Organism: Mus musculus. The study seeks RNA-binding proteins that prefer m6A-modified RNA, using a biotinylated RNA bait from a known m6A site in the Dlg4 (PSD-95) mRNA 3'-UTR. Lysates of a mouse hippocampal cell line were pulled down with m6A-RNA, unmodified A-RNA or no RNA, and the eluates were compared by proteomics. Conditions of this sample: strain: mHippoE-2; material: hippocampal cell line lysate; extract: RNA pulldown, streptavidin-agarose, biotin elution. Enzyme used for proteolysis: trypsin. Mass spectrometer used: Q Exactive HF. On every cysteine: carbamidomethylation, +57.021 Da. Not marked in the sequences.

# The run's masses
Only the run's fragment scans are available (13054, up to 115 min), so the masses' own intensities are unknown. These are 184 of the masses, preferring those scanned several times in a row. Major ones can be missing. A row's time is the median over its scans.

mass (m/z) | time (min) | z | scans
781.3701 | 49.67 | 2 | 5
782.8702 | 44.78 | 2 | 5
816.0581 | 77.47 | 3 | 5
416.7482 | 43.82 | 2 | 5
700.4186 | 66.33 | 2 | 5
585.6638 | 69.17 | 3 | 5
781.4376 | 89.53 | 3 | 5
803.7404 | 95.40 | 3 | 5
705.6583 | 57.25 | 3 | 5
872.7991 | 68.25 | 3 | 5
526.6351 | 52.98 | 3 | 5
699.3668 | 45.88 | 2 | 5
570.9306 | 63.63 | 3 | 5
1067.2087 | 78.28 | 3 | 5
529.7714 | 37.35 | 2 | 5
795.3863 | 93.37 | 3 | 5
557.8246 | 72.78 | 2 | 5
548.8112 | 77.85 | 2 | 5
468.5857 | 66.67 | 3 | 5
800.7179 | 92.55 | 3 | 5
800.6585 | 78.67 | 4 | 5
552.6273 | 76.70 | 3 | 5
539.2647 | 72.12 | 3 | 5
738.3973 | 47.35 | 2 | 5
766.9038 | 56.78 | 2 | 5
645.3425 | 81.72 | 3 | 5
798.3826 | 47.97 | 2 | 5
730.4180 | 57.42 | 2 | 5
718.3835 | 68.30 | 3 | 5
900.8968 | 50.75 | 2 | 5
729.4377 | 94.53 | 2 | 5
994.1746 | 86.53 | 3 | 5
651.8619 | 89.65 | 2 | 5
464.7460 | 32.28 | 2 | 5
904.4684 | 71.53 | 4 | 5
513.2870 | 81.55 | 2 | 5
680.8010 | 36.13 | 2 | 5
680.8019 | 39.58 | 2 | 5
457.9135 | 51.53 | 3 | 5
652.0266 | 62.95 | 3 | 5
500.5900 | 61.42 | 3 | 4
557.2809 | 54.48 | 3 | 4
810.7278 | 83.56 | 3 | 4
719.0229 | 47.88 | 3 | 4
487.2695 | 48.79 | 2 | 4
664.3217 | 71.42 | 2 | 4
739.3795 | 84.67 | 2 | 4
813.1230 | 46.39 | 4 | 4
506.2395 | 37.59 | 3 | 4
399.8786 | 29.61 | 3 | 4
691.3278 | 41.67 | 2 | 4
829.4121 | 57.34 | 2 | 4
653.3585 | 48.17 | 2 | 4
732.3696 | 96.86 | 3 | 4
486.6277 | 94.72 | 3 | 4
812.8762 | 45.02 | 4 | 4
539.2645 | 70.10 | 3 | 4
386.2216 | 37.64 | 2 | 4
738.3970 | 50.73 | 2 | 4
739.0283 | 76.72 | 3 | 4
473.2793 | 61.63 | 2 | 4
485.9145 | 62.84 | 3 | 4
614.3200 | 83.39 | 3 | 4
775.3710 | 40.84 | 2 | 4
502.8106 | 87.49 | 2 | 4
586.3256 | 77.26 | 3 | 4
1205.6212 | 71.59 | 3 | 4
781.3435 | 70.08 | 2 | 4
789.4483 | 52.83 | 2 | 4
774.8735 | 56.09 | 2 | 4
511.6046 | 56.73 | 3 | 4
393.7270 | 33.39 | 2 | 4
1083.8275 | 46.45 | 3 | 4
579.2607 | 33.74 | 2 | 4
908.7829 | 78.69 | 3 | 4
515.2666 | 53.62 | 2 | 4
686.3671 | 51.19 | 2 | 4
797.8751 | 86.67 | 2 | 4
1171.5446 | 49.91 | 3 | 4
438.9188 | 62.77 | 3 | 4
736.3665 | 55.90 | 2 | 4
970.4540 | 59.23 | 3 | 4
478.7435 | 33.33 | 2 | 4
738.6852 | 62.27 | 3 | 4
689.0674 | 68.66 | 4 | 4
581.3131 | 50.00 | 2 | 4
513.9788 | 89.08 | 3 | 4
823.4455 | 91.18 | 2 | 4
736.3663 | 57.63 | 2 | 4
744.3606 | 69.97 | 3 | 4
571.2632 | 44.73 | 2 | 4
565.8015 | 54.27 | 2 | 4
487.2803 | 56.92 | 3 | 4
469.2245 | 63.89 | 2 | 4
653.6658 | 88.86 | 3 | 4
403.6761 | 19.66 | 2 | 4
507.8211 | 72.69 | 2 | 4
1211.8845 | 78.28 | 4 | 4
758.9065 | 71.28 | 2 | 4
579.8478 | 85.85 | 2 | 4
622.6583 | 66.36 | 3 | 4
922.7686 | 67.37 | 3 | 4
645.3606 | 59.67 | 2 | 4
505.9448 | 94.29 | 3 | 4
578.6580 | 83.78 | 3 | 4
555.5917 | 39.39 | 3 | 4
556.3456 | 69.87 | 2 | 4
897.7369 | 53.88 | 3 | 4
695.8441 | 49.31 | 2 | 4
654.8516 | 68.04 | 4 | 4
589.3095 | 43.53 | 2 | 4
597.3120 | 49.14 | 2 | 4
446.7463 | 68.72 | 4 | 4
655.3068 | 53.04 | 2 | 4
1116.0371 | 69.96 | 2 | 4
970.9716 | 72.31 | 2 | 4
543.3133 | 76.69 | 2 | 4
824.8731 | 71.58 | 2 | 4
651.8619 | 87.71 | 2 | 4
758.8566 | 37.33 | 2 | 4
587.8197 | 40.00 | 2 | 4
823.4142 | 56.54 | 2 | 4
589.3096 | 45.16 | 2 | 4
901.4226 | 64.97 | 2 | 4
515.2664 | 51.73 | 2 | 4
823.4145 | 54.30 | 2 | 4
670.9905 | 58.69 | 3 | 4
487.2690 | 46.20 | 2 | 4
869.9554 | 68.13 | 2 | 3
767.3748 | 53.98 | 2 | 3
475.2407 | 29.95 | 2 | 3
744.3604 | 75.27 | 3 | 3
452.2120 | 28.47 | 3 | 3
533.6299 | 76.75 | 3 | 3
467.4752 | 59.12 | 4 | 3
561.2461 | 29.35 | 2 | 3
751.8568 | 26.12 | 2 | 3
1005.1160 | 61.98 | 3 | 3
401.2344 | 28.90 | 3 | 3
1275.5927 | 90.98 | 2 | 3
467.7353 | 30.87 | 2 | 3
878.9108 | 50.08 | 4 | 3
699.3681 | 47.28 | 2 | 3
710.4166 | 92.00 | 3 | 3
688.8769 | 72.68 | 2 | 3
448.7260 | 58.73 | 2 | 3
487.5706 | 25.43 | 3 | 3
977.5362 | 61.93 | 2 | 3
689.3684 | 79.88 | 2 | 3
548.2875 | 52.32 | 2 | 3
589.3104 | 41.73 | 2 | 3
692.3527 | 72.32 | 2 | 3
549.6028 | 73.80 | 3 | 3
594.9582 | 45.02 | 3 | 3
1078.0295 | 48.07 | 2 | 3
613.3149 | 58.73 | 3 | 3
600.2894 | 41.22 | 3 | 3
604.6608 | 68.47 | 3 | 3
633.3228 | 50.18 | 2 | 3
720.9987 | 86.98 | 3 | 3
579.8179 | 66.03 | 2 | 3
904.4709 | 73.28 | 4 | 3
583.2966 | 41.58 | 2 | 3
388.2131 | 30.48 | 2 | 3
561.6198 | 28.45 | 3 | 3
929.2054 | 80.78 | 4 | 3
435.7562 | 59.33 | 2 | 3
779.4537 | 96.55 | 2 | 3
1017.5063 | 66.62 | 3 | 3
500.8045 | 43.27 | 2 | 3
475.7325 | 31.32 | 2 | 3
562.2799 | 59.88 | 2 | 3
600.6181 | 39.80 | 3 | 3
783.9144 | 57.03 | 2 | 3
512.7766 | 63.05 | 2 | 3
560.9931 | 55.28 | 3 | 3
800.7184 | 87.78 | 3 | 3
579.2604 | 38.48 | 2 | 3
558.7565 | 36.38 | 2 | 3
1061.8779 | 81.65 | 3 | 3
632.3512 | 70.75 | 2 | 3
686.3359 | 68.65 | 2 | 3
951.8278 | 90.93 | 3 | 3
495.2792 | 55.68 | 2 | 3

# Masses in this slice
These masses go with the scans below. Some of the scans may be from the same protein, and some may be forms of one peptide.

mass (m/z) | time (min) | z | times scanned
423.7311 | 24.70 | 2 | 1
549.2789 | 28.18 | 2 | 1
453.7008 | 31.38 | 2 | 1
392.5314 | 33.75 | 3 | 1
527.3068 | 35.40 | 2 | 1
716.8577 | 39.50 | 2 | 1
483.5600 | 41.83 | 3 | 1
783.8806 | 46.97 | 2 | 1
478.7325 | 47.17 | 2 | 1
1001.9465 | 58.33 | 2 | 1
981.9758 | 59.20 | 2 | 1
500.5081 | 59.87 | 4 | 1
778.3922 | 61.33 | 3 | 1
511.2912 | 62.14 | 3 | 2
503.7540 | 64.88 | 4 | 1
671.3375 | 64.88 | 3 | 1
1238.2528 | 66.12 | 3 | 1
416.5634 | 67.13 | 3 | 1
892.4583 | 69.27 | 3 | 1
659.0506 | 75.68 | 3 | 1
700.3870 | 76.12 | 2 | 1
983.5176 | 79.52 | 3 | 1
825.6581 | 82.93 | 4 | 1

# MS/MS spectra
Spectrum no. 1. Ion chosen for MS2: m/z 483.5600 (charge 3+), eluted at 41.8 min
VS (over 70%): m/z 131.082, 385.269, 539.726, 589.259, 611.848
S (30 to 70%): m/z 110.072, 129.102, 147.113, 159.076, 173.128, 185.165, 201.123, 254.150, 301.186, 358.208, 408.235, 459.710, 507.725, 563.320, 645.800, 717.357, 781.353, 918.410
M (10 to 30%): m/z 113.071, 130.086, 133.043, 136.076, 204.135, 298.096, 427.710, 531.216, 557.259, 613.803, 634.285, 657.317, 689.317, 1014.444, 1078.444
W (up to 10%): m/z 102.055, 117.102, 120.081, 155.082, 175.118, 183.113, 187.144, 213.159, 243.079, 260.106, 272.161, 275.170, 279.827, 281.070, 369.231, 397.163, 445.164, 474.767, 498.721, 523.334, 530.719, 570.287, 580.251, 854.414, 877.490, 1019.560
Candidate: ASLVCHFM[Oxidation]EGPGK
How sure: almost certain
Competing matches: none
Peak labels:
E immonium: 102.055
H immonium: 110.072
F immonium: 120.081
y1-H2O: 129.102
y1-NH3: 130.086
a2: 131.082
C(cam) immonium: 133.043
y1: 147.113
internal GP: 155.082
b2: 159.076
internal SL-CO: 173.128
internal SL-H2O: 183.113
internal LV-CO: 185.165
internal SL: 201.123
y2: 204.135
internal LV: 213.159
b3-H2O: 254.150
internal VC: 260.106
b3: 272.161
internal CH: 298.096
y3: 301.186
y4: 358.208
internal VCH: 397.163
y8-CH4SO²⁺: 427.710
internal CHF: 445.164
y8²⁺: 459.710
y9-CH4SO²⁺: 507.725
y9-H2O²⁺: 530.719
y9-NH3²⁺: 531.216
y9²⁺: 539.726
y10-CH4SO²⁺: 557.259
y6-CH4SO: 570.287
y10-H2O²⁺: 580.251
y10²⁺: 589.259
y11-CH4SO²⁺: 613.803
y6: 634.285
y11²⁺: 645.800
y12-CH4SO²⁺: 657.317
y12²⁺: 689.317
y7-CH4SO: 717.357
y7: 781.353
y8-CH4SO: 854.414
y8: 918.410
y9-CH4SO: 1014.444
y9: 1078.444

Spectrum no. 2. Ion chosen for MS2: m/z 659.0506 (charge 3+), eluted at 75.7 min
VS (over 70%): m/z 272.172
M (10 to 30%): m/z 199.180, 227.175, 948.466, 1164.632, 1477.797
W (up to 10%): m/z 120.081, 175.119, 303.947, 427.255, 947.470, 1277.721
Candidate: LLAEIGAVTLVSAPRPDPR
How sure: about even
Competing matches: none
Peak labels:
y1: 175.119
a2: 199.180
b2: 227.175
y2: 272.172
b4: 427.255

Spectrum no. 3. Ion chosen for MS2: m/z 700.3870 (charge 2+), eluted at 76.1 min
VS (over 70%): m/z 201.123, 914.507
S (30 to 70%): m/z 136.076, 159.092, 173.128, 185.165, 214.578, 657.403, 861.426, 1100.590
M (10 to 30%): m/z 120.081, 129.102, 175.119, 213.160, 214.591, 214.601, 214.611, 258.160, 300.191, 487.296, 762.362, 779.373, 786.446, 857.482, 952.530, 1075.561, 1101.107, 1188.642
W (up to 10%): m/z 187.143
Candidate: SLVWGAEAVQALR
How sure: almost certain
Competing matches: none
Peak labels:
W immonium: 159.092
a2: 173.128
y1: 175.119
b2: 201.123
b3: 300.191
y4: 487.296
y6: 657.403
y7: 786.446
y8: 857.482
y9: 914.507
y10: 1100.590
Probable second peptide in the scan: IVITIVEEVETR (2+), giving b2 213.160, y6 762.362, y7 861.426, y9 1075.561, y10 1188.642

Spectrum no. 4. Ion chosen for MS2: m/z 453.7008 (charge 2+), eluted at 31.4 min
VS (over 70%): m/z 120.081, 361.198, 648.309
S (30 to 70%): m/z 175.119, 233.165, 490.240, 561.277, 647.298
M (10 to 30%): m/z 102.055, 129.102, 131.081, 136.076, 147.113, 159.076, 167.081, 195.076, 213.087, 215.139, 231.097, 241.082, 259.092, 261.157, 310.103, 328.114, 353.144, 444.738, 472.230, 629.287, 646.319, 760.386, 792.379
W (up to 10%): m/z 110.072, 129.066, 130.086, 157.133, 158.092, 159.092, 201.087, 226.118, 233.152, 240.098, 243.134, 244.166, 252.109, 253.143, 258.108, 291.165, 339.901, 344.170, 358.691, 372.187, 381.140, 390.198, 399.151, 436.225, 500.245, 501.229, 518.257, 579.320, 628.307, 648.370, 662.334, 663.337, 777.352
Candidate: EESAEWR
How sure: almost certain
Competing matches: none
Peak labels:
a1: 102.055
internal SA-CO: 131.081
y1-NH3: 158.092
internal SA: 159.076
W immonium: 159.092
y1: 175.119
internal AE: 201.087
a2: 231.097
b2-H2O: 241.082
b2: 259.092
b3-H2O: 328.114
y2-NH3: 344.170
y2: 361.198
b4-H2O: 399.151
y3-H2O: 472.230
y3: 490.240
y4: 561.277
y5: 648.309
y6: 777.352

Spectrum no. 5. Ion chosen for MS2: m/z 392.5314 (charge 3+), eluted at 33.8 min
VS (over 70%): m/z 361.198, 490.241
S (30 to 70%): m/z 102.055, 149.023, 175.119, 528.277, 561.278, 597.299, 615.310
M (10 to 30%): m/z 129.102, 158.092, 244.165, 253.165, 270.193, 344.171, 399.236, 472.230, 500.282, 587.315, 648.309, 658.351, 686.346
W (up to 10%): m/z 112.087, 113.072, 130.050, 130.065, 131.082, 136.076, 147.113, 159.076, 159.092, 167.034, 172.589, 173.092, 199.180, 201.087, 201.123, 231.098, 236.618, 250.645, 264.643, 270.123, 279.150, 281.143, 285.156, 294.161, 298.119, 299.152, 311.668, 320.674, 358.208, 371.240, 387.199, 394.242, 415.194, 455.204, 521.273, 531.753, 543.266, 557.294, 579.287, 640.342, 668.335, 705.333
Relative to scan 4, this peptide measures about 269.19 Da heavier. The peaks in common include scan 4's y1, y2, y3, y4 and y5. Shifted by that mass: that scan's b2 to 528.277 (b4 here).
Candidate: LREESAEWR
How sure: almost certain
Competing matches: none
Peak labels:
E immonium: 102.055
R-NH3 immonium: 112.087
internal SA-CO: 131.082
y1-NH3: 158.092
internal SA: 159.076
W immonium: 159.092
y2-NH3²⁺: 172.589
internal AE-CO: 173.092
y1: 175.119
internal AE: 201.087
y3-H2O²⁺: 236.618
b2-NH3: 253.165
b4²⁺: 264.643
b2: 270.193
y4²⁺: 281.143
b5-H2O²⁺: 299.152
y2-NH3: 344.171
y2: 361.198
a3: 371.240
b3: 399.236
internal REE: 415.194
y3-H2O: 472.230
y3: 490.241
a4: 500.282
b4: 528.277
y8²⁺: 531.753
y4-H2O: 543.266
y4: 561.278
a5: 587.315
b5-H2O: 597.299
b5: 615.310
y5: 648.309
a6: 658.351
b6-H2O: 668.335
b6: 686.346

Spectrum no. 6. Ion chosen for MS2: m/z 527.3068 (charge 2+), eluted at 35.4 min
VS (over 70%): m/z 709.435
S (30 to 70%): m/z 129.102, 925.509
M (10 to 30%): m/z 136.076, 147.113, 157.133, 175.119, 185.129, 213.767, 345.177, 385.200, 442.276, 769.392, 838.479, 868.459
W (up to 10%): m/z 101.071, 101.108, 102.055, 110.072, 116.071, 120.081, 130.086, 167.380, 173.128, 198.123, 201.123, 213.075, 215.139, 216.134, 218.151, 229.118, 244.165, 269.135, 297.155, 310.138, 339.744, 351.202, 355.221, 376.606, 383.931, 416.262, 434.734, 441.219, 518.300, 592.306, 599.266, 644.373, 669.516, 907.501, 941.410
Candidate: KSEPAVGPLR
How sure: almost certain
Competing matches: none
Peak labels:
a1: 101.108
E immonium: 102.055
y1: 175.119
b2-H2O: 198.123
b2: 216.134
b3: 345.177
y7²⁺: 355.221
y4: 442.276
p-H2O²⁺: 518.300
y7: 709.435
y8: 838.479
y9-H2O: 907.501
y9: 925.509

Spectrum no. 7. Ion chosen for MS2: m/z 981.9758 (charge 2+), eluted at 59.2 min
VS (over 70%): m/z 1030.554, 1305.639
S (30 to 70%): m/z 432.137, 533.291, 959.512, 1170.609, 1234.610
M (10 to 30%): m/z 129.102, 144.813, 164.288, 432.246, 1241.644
Candidate: SNDDLLAGM[Oxidation]AGGVNVTN[Deamidated]GIK
How sure: more likely than not
Competing matches: none
Peak labels:
y1-H2O: 129.102
b4: 432.137
y4: 432.246
y5: 533.291
y10: 959.512
y11: 1030.554
y13-CH4SO: 1170.609
y13: 1234.610
y14-CH4SO: 1241.644
y14: 1305.639

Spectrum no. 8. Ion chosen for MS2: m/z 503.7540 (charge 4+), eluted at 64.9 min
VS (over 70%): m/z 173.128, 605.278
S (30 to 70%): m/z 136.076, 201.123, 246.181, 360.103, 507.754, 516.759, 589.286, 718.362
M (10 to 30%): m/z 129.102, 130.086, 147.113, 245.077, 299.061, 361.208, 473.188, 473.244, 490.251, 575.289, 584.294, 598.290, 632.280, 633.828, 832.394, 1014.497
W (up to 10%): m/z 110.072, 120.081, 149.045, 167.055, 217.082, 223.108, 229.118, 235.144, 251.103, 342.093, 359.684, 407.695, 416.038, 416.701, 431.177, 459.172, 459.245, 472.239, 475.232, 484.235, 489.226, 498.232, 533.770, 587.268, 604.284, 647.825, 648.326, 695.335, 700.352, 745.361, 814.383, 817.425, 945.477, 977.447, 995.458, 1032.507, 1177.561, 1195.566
Candidate: SLLDEHHISYVIDEDVK
How sure: almost certain
Competing matches: none
Peak labels:
H immonium: 110.072
y1-H2O: 129.102
y1-NH3: 130.086
Y immonium: 136.076
y1: 147.113
a2: 173.128
b2: 201.123
internal DE-CO: 217.082
internal SY-CO: 223.108
internal LD: 229.118
internal DE: 245.077
y2: 246.181
internal SY: 251.103
internal DED-H2O: 342.093
y6²⁺: 359.684
internal DED: 360.103
y3: 361.208
b7-H2O²⁺: 407.695
b7²⁺: 416.701
internal DEDV: 459.172
y4-H2O: 472.239
internal IDED: 473.188
b8²⁺: 473.244
y4: 490.251
b9-H2O²⁺: 507.754
b9²⁺: 516.759
y5-H2O: 587.268
b10-H2O²⁺: 589.286
b10²⁺: 598.290
y5: 605.278
b11²⁺: 647.825
b11²⁺ M+1: 648.326
b6: 695.335
y6-H2O: 700.352
y6: 718.362
b7-H2O: 814.383
y7: 817.425
b7: 832.394
b8: 945.477
b9-H2O: 1014.497
b9: 1032.507
b10-H2O: 1177.561
b10: 1195.566

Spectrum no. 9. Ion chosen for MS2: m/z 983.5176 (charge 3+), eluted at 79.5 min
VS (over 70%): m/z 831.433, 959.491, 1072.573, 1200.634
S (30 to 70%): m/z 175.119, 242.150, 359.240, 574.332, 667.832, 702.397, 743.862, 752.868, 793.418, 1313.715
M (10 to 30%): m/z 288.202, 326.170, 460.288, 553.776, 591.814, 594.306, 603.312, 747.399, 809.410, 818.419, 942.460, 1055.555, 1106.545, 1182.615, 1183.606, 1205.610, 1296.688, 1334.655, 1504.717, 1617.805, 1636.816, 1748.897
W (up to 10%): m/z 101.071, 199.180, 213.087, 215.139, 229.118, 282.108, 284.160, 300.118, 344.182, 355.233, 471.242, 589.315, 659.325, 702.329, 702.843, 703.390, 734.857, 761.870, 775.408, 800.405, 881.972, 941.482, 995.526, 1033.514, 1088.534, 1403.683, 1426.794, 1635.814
Candidate: ETIIAHQPTDVESTLLQLQEQNTAIR
How sure: almost certain
Competing matches: none
Peak labels:
Q immonium: 101.071
y1: 175.119
b2-H2O: 213.087
internal TI: 215.139
internal VE: 229.118
internal LQ: 242.150
y2: 288.202
b3-H2O: 326.170
b3: 344.182
internal LLQ: 355.233
y3: 359.240
y4: 460.288
y8-H2O²⁺: 471.242
b10²⁺: 553.776
y5: 574.332
y10-H2O²⁺: 591.814
b11-H2O²⁺: 594.306
b11²⁺: 603.312
b12-NH3²⁺: 659.325
b12²⁺: 667.832
y6: 702.397
b13-NH3²⁺: 702.843
b14-H2O²⁺: 752.868
b14²⁺: 761.870
b7-H2O: 775.408
b7: 793.418
b15-H2O²⁺: 809.410
b15²⁺: 818.419
y7: 831.433
y8-H2O: 941.482
y8-NH3: 942.460
y8: 959.491
b18²⁺: 995.526
y9-NH3: 1055.555
y9: 1072.573
b10-H2O: 1088.534
b10: 1106.545
y10-H2O: 1182.615
y10-NH3: 1183.606
y10: 1200.634
b11: 1205.610
y11-NH3: 1296.688
y11: 1313.715
b12: 1334.655
b13-H2O: 1403.683
y12: 1426.794
b14-H2O: 1504.717
b15-H2O: 1617.805
b15: 1635.814
b15 M+1: 1636.816
b16: 1748.897

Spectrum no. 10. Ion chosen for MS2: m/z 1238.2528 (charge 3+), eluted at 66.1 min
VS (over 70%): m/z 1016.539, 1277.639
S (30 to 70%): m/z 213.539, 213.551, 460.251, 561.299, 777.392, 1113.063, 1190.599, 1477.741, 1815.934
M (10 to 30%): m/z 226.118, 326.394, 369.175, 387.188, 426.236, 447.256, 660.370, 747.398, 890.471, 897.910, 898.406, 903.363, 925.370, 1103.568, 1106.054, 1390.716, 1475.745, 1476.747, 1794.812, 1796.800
Candidate: DISASEGASPASLM[Oxidation]AM[Oxidation]GTTSPQLSLSSSPTASVTPSTR
How sure: highly likely
Competing matches: none
Peak labels:
internal PQ: 226.118
b4-H2O: 369.175
b4: 387.188
internal SPQL: 426.236
y4: 460.251
y5: 561.299
y6: 660.370
y7: 747.398
y10: 1016.539
y11: 1103.568
y12: 1190.599
y13: 1277.639
y14: 1390.716
y15: 1477.741
y18: 1815.934

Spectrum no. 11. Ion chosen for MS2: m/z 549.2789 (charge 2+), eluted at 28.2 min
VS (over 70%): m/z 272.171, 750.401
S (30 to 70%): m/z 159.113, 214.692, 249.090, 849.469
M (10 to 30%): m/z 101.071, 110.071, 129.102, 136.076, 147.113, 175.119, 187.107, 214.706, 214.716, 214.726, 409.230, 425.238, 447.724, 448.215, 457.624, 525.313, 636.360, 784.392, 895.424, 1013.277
Candidate: M[Oxidation]TVNNLHPR
How sure: almost certain
Competing matches: none
Peak labels:
H immonium: 110.071
y1: 175.119
b2: 249.090
y2: 272.171
y3: 409.230
y7²⁺: 425.238
y5: 636.360
y6: 750.401
y7: 849.469

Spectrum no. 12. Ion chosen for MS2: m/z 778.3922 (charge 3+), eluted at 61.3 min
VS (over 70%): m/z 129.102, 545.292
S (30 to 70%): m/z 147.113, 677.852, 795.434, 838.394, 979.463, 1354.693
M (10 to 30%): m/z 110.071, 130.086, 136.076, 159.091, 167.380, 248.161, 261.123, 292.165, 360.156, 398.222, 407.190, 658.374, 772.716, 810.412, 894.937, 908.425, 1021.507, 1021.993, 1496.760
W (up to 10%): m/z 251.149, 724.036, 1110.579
Candidate: YKGGTCAVAAPFDTVHIPEATK
How sure: highly likely
Competing matches: none
Peak labels:
H immonium: 110.071
y1-H2O: 129.102
y1-NH3: 130.086
Y immonium: 136.076
y1: 147.113
y2: 248.161
internal HI: 251.149
b2: 292.165
internal PFD: 360.156
y7²⁺: 398.222
y5: 545.292
y6: 658.374
y12²⁺: 677.852
y21³⁺: 724.036
p-NH3³⁺: 772.716
y7: 795.434
b16²⁺: 838.394
b17²⁺: 894.937
b9: 908.425
b10: 979.463
y20²⁺: 1021.507
y10: 1110.579
y12: 1354.693
y14: 1496.760

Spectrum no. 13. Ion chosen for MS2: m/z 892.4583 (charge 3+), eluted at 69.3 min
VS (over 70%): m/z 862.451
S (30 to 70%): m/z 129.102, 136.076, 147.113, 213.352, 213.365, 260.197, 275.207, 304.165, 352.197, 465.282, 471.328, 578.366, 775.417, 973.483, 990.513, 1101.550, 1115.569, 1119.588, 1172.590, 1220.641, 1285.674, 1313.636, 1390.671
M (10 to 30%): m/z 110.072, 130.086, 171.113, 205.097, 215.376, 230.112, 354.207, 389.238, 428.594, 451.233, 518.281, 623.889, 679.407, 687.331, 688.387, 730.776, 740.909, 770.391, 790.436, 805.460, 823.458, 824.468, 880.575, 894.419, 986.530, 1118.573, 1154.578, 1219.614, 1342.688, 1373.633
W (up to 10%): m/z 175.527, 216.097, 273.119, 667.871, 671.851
Candidate: TIHLLTSGYEGLGNTQQSSGLEEIK
How sure: almost certain
Competing matches: none
Peak labels:
H immonium: 110.072
y1-H2O: 129.102
y1-NH3: 130.086
Y immonium: 136.076
y1: 147.113
internal GL: 171.113
internal NT: 216.097
internal TQ: 230.112
y2: 260.197
internal GNT: 273.119
b3: 352.197
y3: 389.238
b4: 465.282
y4: 518.281
b5: 578.366
b13²⁺: 671.851
b6: 679.407
y13-NH3²⁺: 687.331
y6: 688.387
b15-H2O²⁺: 770.391
y7: 775.417
b8-H2O: 805.460
b8: 823.458
y8: 862.451
y9-NH3: 973.483
b9: 986.530
y9: 990.513
y10-NH3: 1101.550
b10: 1115.569
y10: 1118.573
b11-H2O: 1154.578
b11: 1172.590
y11: 1219.614
b12: 1285.674
b13: 1342.688
y13-NH3: 1373.633
y13: 1390.671
Probable second peptide in the scan: GFVFITFKEEDPVKK (2+), giving b2 205.097, y2 275.207, b3 304.165, b4 451.233, y4 471.328, y10 1220.641, b11 1313.636

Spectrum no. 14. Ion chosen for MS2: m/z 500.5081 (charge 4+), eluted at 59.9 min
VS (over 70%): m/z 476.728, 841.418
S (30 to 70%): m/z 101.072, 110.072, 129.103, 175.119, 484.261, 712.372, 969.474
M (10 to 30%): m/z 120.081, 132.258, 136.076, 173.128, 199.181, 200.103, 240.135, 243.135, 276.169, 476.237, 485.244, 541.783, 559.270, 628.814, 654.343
Candidate: EKAETLASSLQEDLAHTR
How sure: almost certain
Competing matches: none
Peak labels:
Q immonium: 101.072
H immonium: 110.072
y1: 175.119
b2-H2O: 240.135
y2: 276.169
y8-H2O²⁺: 476.237
y8-NH3²⁺: 476.728
y4: 484.261
y8²⁺: 485.244
y9²⁺: 541.783
b5: 559.270
y11²⁺: 628.814
b6-H2O: 654.343
y6: 712.372
y7: 841.418
y8: 969.474

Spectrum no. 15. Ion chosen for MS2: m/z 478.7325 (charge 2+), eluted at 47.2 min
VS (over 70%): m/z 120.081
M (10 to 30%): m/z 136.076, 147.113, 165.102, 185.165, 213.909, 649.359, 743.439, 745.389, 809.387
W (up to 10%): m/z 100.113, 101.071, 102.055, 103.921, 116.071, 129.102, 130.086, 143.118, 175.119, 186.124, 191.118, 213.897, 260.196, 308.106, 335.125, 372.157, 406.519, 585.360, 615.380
Candidate: FCEM[Oxidation]LIK
How sure: almost certain
Competing matches: none
Peak labels:
E immonium: 102.055
F immonium: 120.081
y1-H2O: 129.102
y1-NH3: 130.086
y1: 147.113
y2: 260.196
b2: 308.106
y5-CH4SO: 585.360
y5: 649.359
y6-CH4SO: 745.389
y6: 809.387

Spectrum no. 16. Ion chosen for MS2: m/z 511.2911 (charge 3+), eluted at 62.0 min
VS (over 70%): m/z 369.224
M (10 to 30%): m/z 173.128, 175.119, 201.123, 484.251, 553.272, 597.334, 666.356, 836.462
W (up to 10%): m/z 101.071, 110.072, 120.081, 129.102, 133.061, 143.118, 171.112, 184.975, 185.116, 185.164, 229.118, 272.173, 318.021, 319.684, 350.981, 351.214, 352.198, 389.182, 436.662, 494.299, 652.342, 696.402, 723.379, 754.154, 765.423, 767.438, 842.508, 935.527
Candidate: LSSHQLVAVLDPPR
How sure: almost certain
Competing matches: none
Peak labels:
Q immonium: 101.071
H immonium: 110.072
internal VA-CO: 143.118
internal VA: 171.112
a2: 173.128
y1: 175.119
y3²⁺: 185.116
b2: 201.123
internal LD: 229.118
y2: 272.173
y3-H2O: 351.214
y3-NH3: 352.198
y3: 369.224
y4: 484.251
b5: 553.272
y5: 597.334
b6: 666.356
y6: 696.402
b7: 765.423
y7: 767.438
b8: 836.462
b9: 935.527

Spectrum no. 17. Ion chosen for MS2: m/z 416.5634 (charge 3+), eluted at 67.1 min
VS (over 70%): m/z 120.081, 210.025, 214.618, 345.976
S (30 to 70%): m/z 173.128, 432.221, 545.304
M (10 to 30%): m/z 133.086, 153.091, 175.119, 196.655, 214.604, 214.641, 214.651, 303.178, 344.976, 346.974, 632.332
Candidate: LNALGFSLEQR
How sure: almost certain
Competing matches: none
Peak labels:
F immonium: 120.081
y1: 175.119
y2: 303.178
y3: 432.221
y4: 545.304
y5: 632.332

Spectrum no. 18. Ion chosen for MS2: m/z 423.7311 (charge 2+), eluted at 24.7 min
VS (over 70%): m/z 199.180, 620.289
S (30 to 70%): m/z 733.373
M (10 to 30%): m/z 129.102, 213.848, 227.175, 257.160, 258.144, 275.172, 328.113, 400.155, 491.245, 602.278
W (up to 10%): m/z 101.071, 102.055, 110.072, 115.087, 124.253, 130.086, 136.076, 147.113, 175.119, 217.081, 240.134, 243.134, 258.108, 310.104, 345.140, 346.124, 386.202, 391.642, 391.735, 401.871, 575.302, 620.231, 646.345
Candidate: IIESEQK
How sure: almost certain
Competing matches: none
Peak labels:
Q immonium: 101.071
E immonium: 102.055
y1-H2O: 129.102
y1-NH3: 130.086
y1: 147.113
a2: 199.180
internal ES: 217.081
b2: 227.175
internal IE: 243.134
y2-H2O: 257.160
internal EQ: 258.108
y2-NH3: 258.144
y2: 275.172
internal ESE-H2O: 328.113
internal SEQ: 345.140
internal ESE: 346.124
y3-H2O: 386.202
y4: 491.245
y5-H2O: 602.278
y5: 620.289
y6: 733.373

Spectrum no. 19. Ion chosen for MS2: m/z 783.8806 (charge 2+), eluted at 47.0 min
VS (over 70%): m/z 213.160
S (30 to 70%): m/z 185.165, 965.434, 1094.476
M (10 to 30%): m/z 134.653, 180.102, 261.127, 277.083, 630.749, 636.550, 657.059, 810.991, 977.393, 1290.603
Candidate: VILM[Oxidation]ESLCQQSDK
How sure: highly likely
Competing matches: none
Peak labels:
a2: 185.165
b2: 213.160
internal LM[Oxidation]: 261.127
internal M[Oxidation]E: 277.083
y8: 965.434
y9: 1094.476
y11-CH4SO: 1290.603

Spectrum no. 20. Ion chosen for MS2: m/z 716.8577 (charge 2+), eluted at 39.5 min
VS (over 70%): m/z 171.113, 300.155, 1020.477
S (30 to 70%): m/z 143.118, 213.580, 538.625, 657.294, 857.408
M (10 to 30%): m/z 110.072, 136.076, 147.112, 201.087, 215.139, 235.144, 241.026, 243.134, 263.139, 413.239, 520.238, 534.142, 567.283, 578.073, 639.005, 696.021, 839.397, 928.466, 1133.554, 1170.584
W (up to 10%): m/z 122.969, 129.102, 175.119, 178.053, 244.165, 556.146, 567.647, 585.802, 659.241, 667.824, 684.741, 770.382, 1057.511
Candidate: VAELYSIHNSGDK
How sure: almost certain
Competing matches: none
Peak labels:
H immonium: 110.072
y1-H2O: 129.102
Y immonium: 136.076
a2: 143.118
y1: 147.112
b2: 171.113
internal AE: 201.087
internal EL-CO: 215.139
internal EL: 243.134
b3: 300.155
b4: 413.239
y5: 520.238
y10²⁺: 567.283
y6: 657.294
y7: 770.382
y8-H2O: 839.397
y8: 857.408
y9: 1020.477
y10: 1133.554

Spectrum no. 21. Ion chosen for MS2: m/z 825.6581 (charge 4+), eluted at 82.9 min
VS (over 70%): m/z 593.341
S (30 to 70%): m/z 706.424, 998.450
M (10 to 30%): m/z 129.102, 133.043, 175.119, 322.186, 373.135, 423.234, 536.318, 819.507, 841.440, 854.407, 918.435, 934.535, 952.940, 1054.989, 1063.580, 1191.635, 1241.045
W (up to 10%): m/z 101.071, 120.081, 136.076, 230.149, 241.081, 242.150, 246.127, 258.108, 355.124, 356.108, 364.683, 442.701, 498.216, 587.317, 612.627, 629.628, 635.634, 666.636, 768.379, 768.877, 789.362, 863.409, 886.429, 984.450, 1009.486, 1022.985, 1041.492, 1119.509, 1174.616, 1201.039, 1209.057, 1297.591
Candidate: KTPSQEGLPLEHM[Oxidation]AGDQCIQEDLLGLTFR
How sure: almost certain
Competing matches: none
Peak labels:
Q immonium: 101.071
F immonium: 120.081
C(cam) immonium: 133.043
y1: 175.119
b2: 230.149
internal IQ: 242.150
internal QE: 258.108
y2: 322.186
internal QED-H2O: 355.124
b7²⁺: 364.683
internal QED: 373.135
y3: 423.234
y4: 536.318
y10-H2O²⁺: 587.317
y5: 593.341
b17³⁺: 612.627
y6: 706.424
b14²⁺: 768.379
b14²⁺ M+1: 768.877
b21³⁺: 789.362
y7: 819.507
b8: 841.440
b16²⁺: 854.407
b17²⁺: 918.435
y8: 934.535
b18²⁺: 998.450
b19²⁺: 1054.989
y9: 1063.580
y10-NH3: 1174.616
y10: 1191.635
b22²⁺: 1241.045
b23²⁺: 1297.591

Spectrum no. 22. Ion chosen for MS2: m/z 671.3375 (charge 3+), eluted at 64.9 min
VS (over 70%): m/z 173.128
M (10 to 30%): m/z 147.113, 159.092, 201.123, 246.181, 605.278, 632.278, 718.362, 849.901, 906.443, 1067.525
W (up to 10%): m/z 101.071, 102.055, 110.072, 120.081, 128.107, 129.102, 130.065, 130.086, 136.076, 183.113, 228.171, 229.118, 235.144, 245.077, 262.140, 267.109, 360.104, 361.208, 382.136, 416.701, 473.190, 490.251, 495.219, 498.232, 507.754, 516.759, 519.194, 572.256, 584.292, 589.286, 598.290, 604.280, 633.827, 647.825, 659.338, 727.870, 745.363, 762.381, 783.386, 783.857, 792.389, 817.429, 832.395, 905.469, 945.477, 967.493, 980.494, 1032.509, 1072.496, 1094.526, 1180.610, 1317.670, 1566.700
Same neutral mass as scan 8, at another charge and at about the same time. Recurring here: that scan's b11²⁺, y1, y2, y3, y4, y5, y6 and y7.
Candidate: SLLDEHHISYVIDEDVK
How sure: almost certain
Competing matches: none
Peak labels:
E immonium: 102.055
H immonium: 110.072
y1-H2O: 129.102
y1-NH3: 130.086
Y immonium: 136.076
y1: 147.113
a2: 173.128
b2-H2O: 183.113
b2: 201.123
y2-H2O: 228.171
internal LD: 229.118
internal DE: 245.077
y2: 246.181
internal EH: 267.109
internal DED: 360.104
y3: 361.208
internal DEH: 382.136
b7²⁺: 416.701
internal IDED: 473.190
y4: 490.251
internal LDEH: 495.219
b9-H2O²⁺: 507.754
b9²⁺: 516.759
internal DEHH: 519.194
b10-H2O²⁺: 589.286
b10²⁺: 598.290
y5: 605.278
b11²⁺: 647.825
y11²⁺: 659.338
y6: 718.362
y12²⁺: 727.870
y13-H2O²⁺: 783.386
y13²⁺: 792.389
y7: 817.429
b7: 832.395
y14²⁺: 849.901
y15²⁺: 906.443
b8: 945.477
y8: 980.494
b9: 1032.509
y9: 1067.525
y10: 1180.610
y11: 1317.670

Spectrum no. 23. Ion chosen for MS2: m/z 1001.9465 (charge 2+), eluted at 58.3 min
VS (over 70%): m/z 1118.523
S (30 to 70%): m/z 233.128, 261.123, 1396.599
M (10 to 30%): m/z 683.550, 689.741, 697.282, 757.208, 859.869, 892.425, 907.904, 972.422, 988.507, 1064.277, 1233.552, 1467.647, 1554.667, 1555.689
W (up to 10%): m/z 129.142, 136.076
Candidate: STPYSAYDPETYTGHWK
How sure: highly likely
Competing matches: none
Peak labels:
Y immonium: 136.076
internal PY-CO: 233.128
internal PY: 261.123
internal PYSAYD: 697.282
y7: 892.425
y15²⁺: 907.904
y9: 1118.523
y10: 1233.552
y11: 1396.599
y12: 1467.647
y13: 1554.667

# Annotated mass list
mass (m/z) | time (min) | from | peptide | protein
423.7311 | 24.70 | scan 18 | IIESEQK | Specc1l
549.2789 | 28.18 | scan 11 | M[Oxidation]TVNNLHPR | Poldip3
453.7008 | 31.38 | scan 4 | EESAEWR | Specc1l
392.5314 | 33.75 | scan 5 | LREESAEWR | Specc1l
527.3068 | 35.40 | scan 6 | KSEPAVGPLR | Sorbs2
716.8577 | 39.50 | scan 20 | VAELYSIHNSGDK | Specc1l
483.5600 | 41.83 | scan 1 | ASLVCHFM[Oxidation]EGPGK | Trmt2a
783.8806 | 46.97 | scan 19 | VILM[Oxidation]ESLCQQSDK | Specc1l
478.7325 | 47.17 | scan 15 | FCEM[Oxidation]LIK | Mitd1
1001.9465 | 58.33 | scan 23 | STPYSAYDPETYTGHWK | Trmt2a
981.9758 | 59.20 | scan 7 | SNDDLLAGM[Oxidation]AGGVNVTN[Deamidated]GIK (uncertain) | Specc1l, if the peptide is right
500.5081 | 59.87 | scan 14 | EKAETLASSLQEDLAHTR | Specc1l
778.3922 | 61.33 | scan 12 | YKGGTCAVAAPFDTVHIPEATK | Trmt2a
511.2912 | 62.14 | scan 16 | LSSHQLVAVLDPPR | Trmt2a
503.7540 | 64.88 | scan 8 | SLLDEHHISYVIDEDVK | Specc1l
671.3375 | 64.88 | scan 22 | SLLDEHHISYVIDEDVK | Specc1l
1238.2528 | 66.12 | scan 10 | DISASEGASPASLM[Oxidation]AM[Oxidation]GTTSPQLSLSSSPTASVTPSTR | Specc1l
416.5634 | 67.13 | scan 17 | LNALGFSLEQR | Specc1l
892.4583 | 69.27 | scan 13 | TIHLLTSGYEGLGNTQQSSGLEEIK | Mitd1
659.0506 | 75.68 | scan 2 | LLAEIGAVTLVSAPRPDPR (uncertain) | Tsen34, if the peptide is right
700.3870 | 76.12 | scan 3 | SLVWGAEAVQALR | Tsen34
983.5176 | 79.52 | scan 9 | ETIIAHQPTDVESTLLQLQEQNTAIR | Specc1l
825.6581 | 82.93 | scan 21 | KTPSQEGLPLEHM[Oxidation]AGDQCIQEDLLGLTFR | Trmt2a

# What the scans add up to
- Scans 1, 12, 16, 21 and 23: 5 peptides of tRNA (uracil-5-)-methyltransferase homolog A (Trmt2a, Q8BNV1). These scans cover residues 255-276, 288-304, 337-349, 365-393 and 490-503 of its 613 residues.
- Scans 4, 5, 8, 9, 10, 14, 17, 18, 19, 20 and 22: 10 peptides of Cytospin-A (Specc1l, Q2KN98). These scans cover residues 230-255, 272-282, 444-456, 469-485, 548-554, 591-603, 618-635, 740-748 and 955-992 of its 1118 residues. Scan 7 may belong here too.
- Scans 13 and 15: 2 peptides of MIT domain-containing protein 1 (Mitd1, Q8VDV8). These scans cover residues 137-143 and 150-174 of its 249 residues.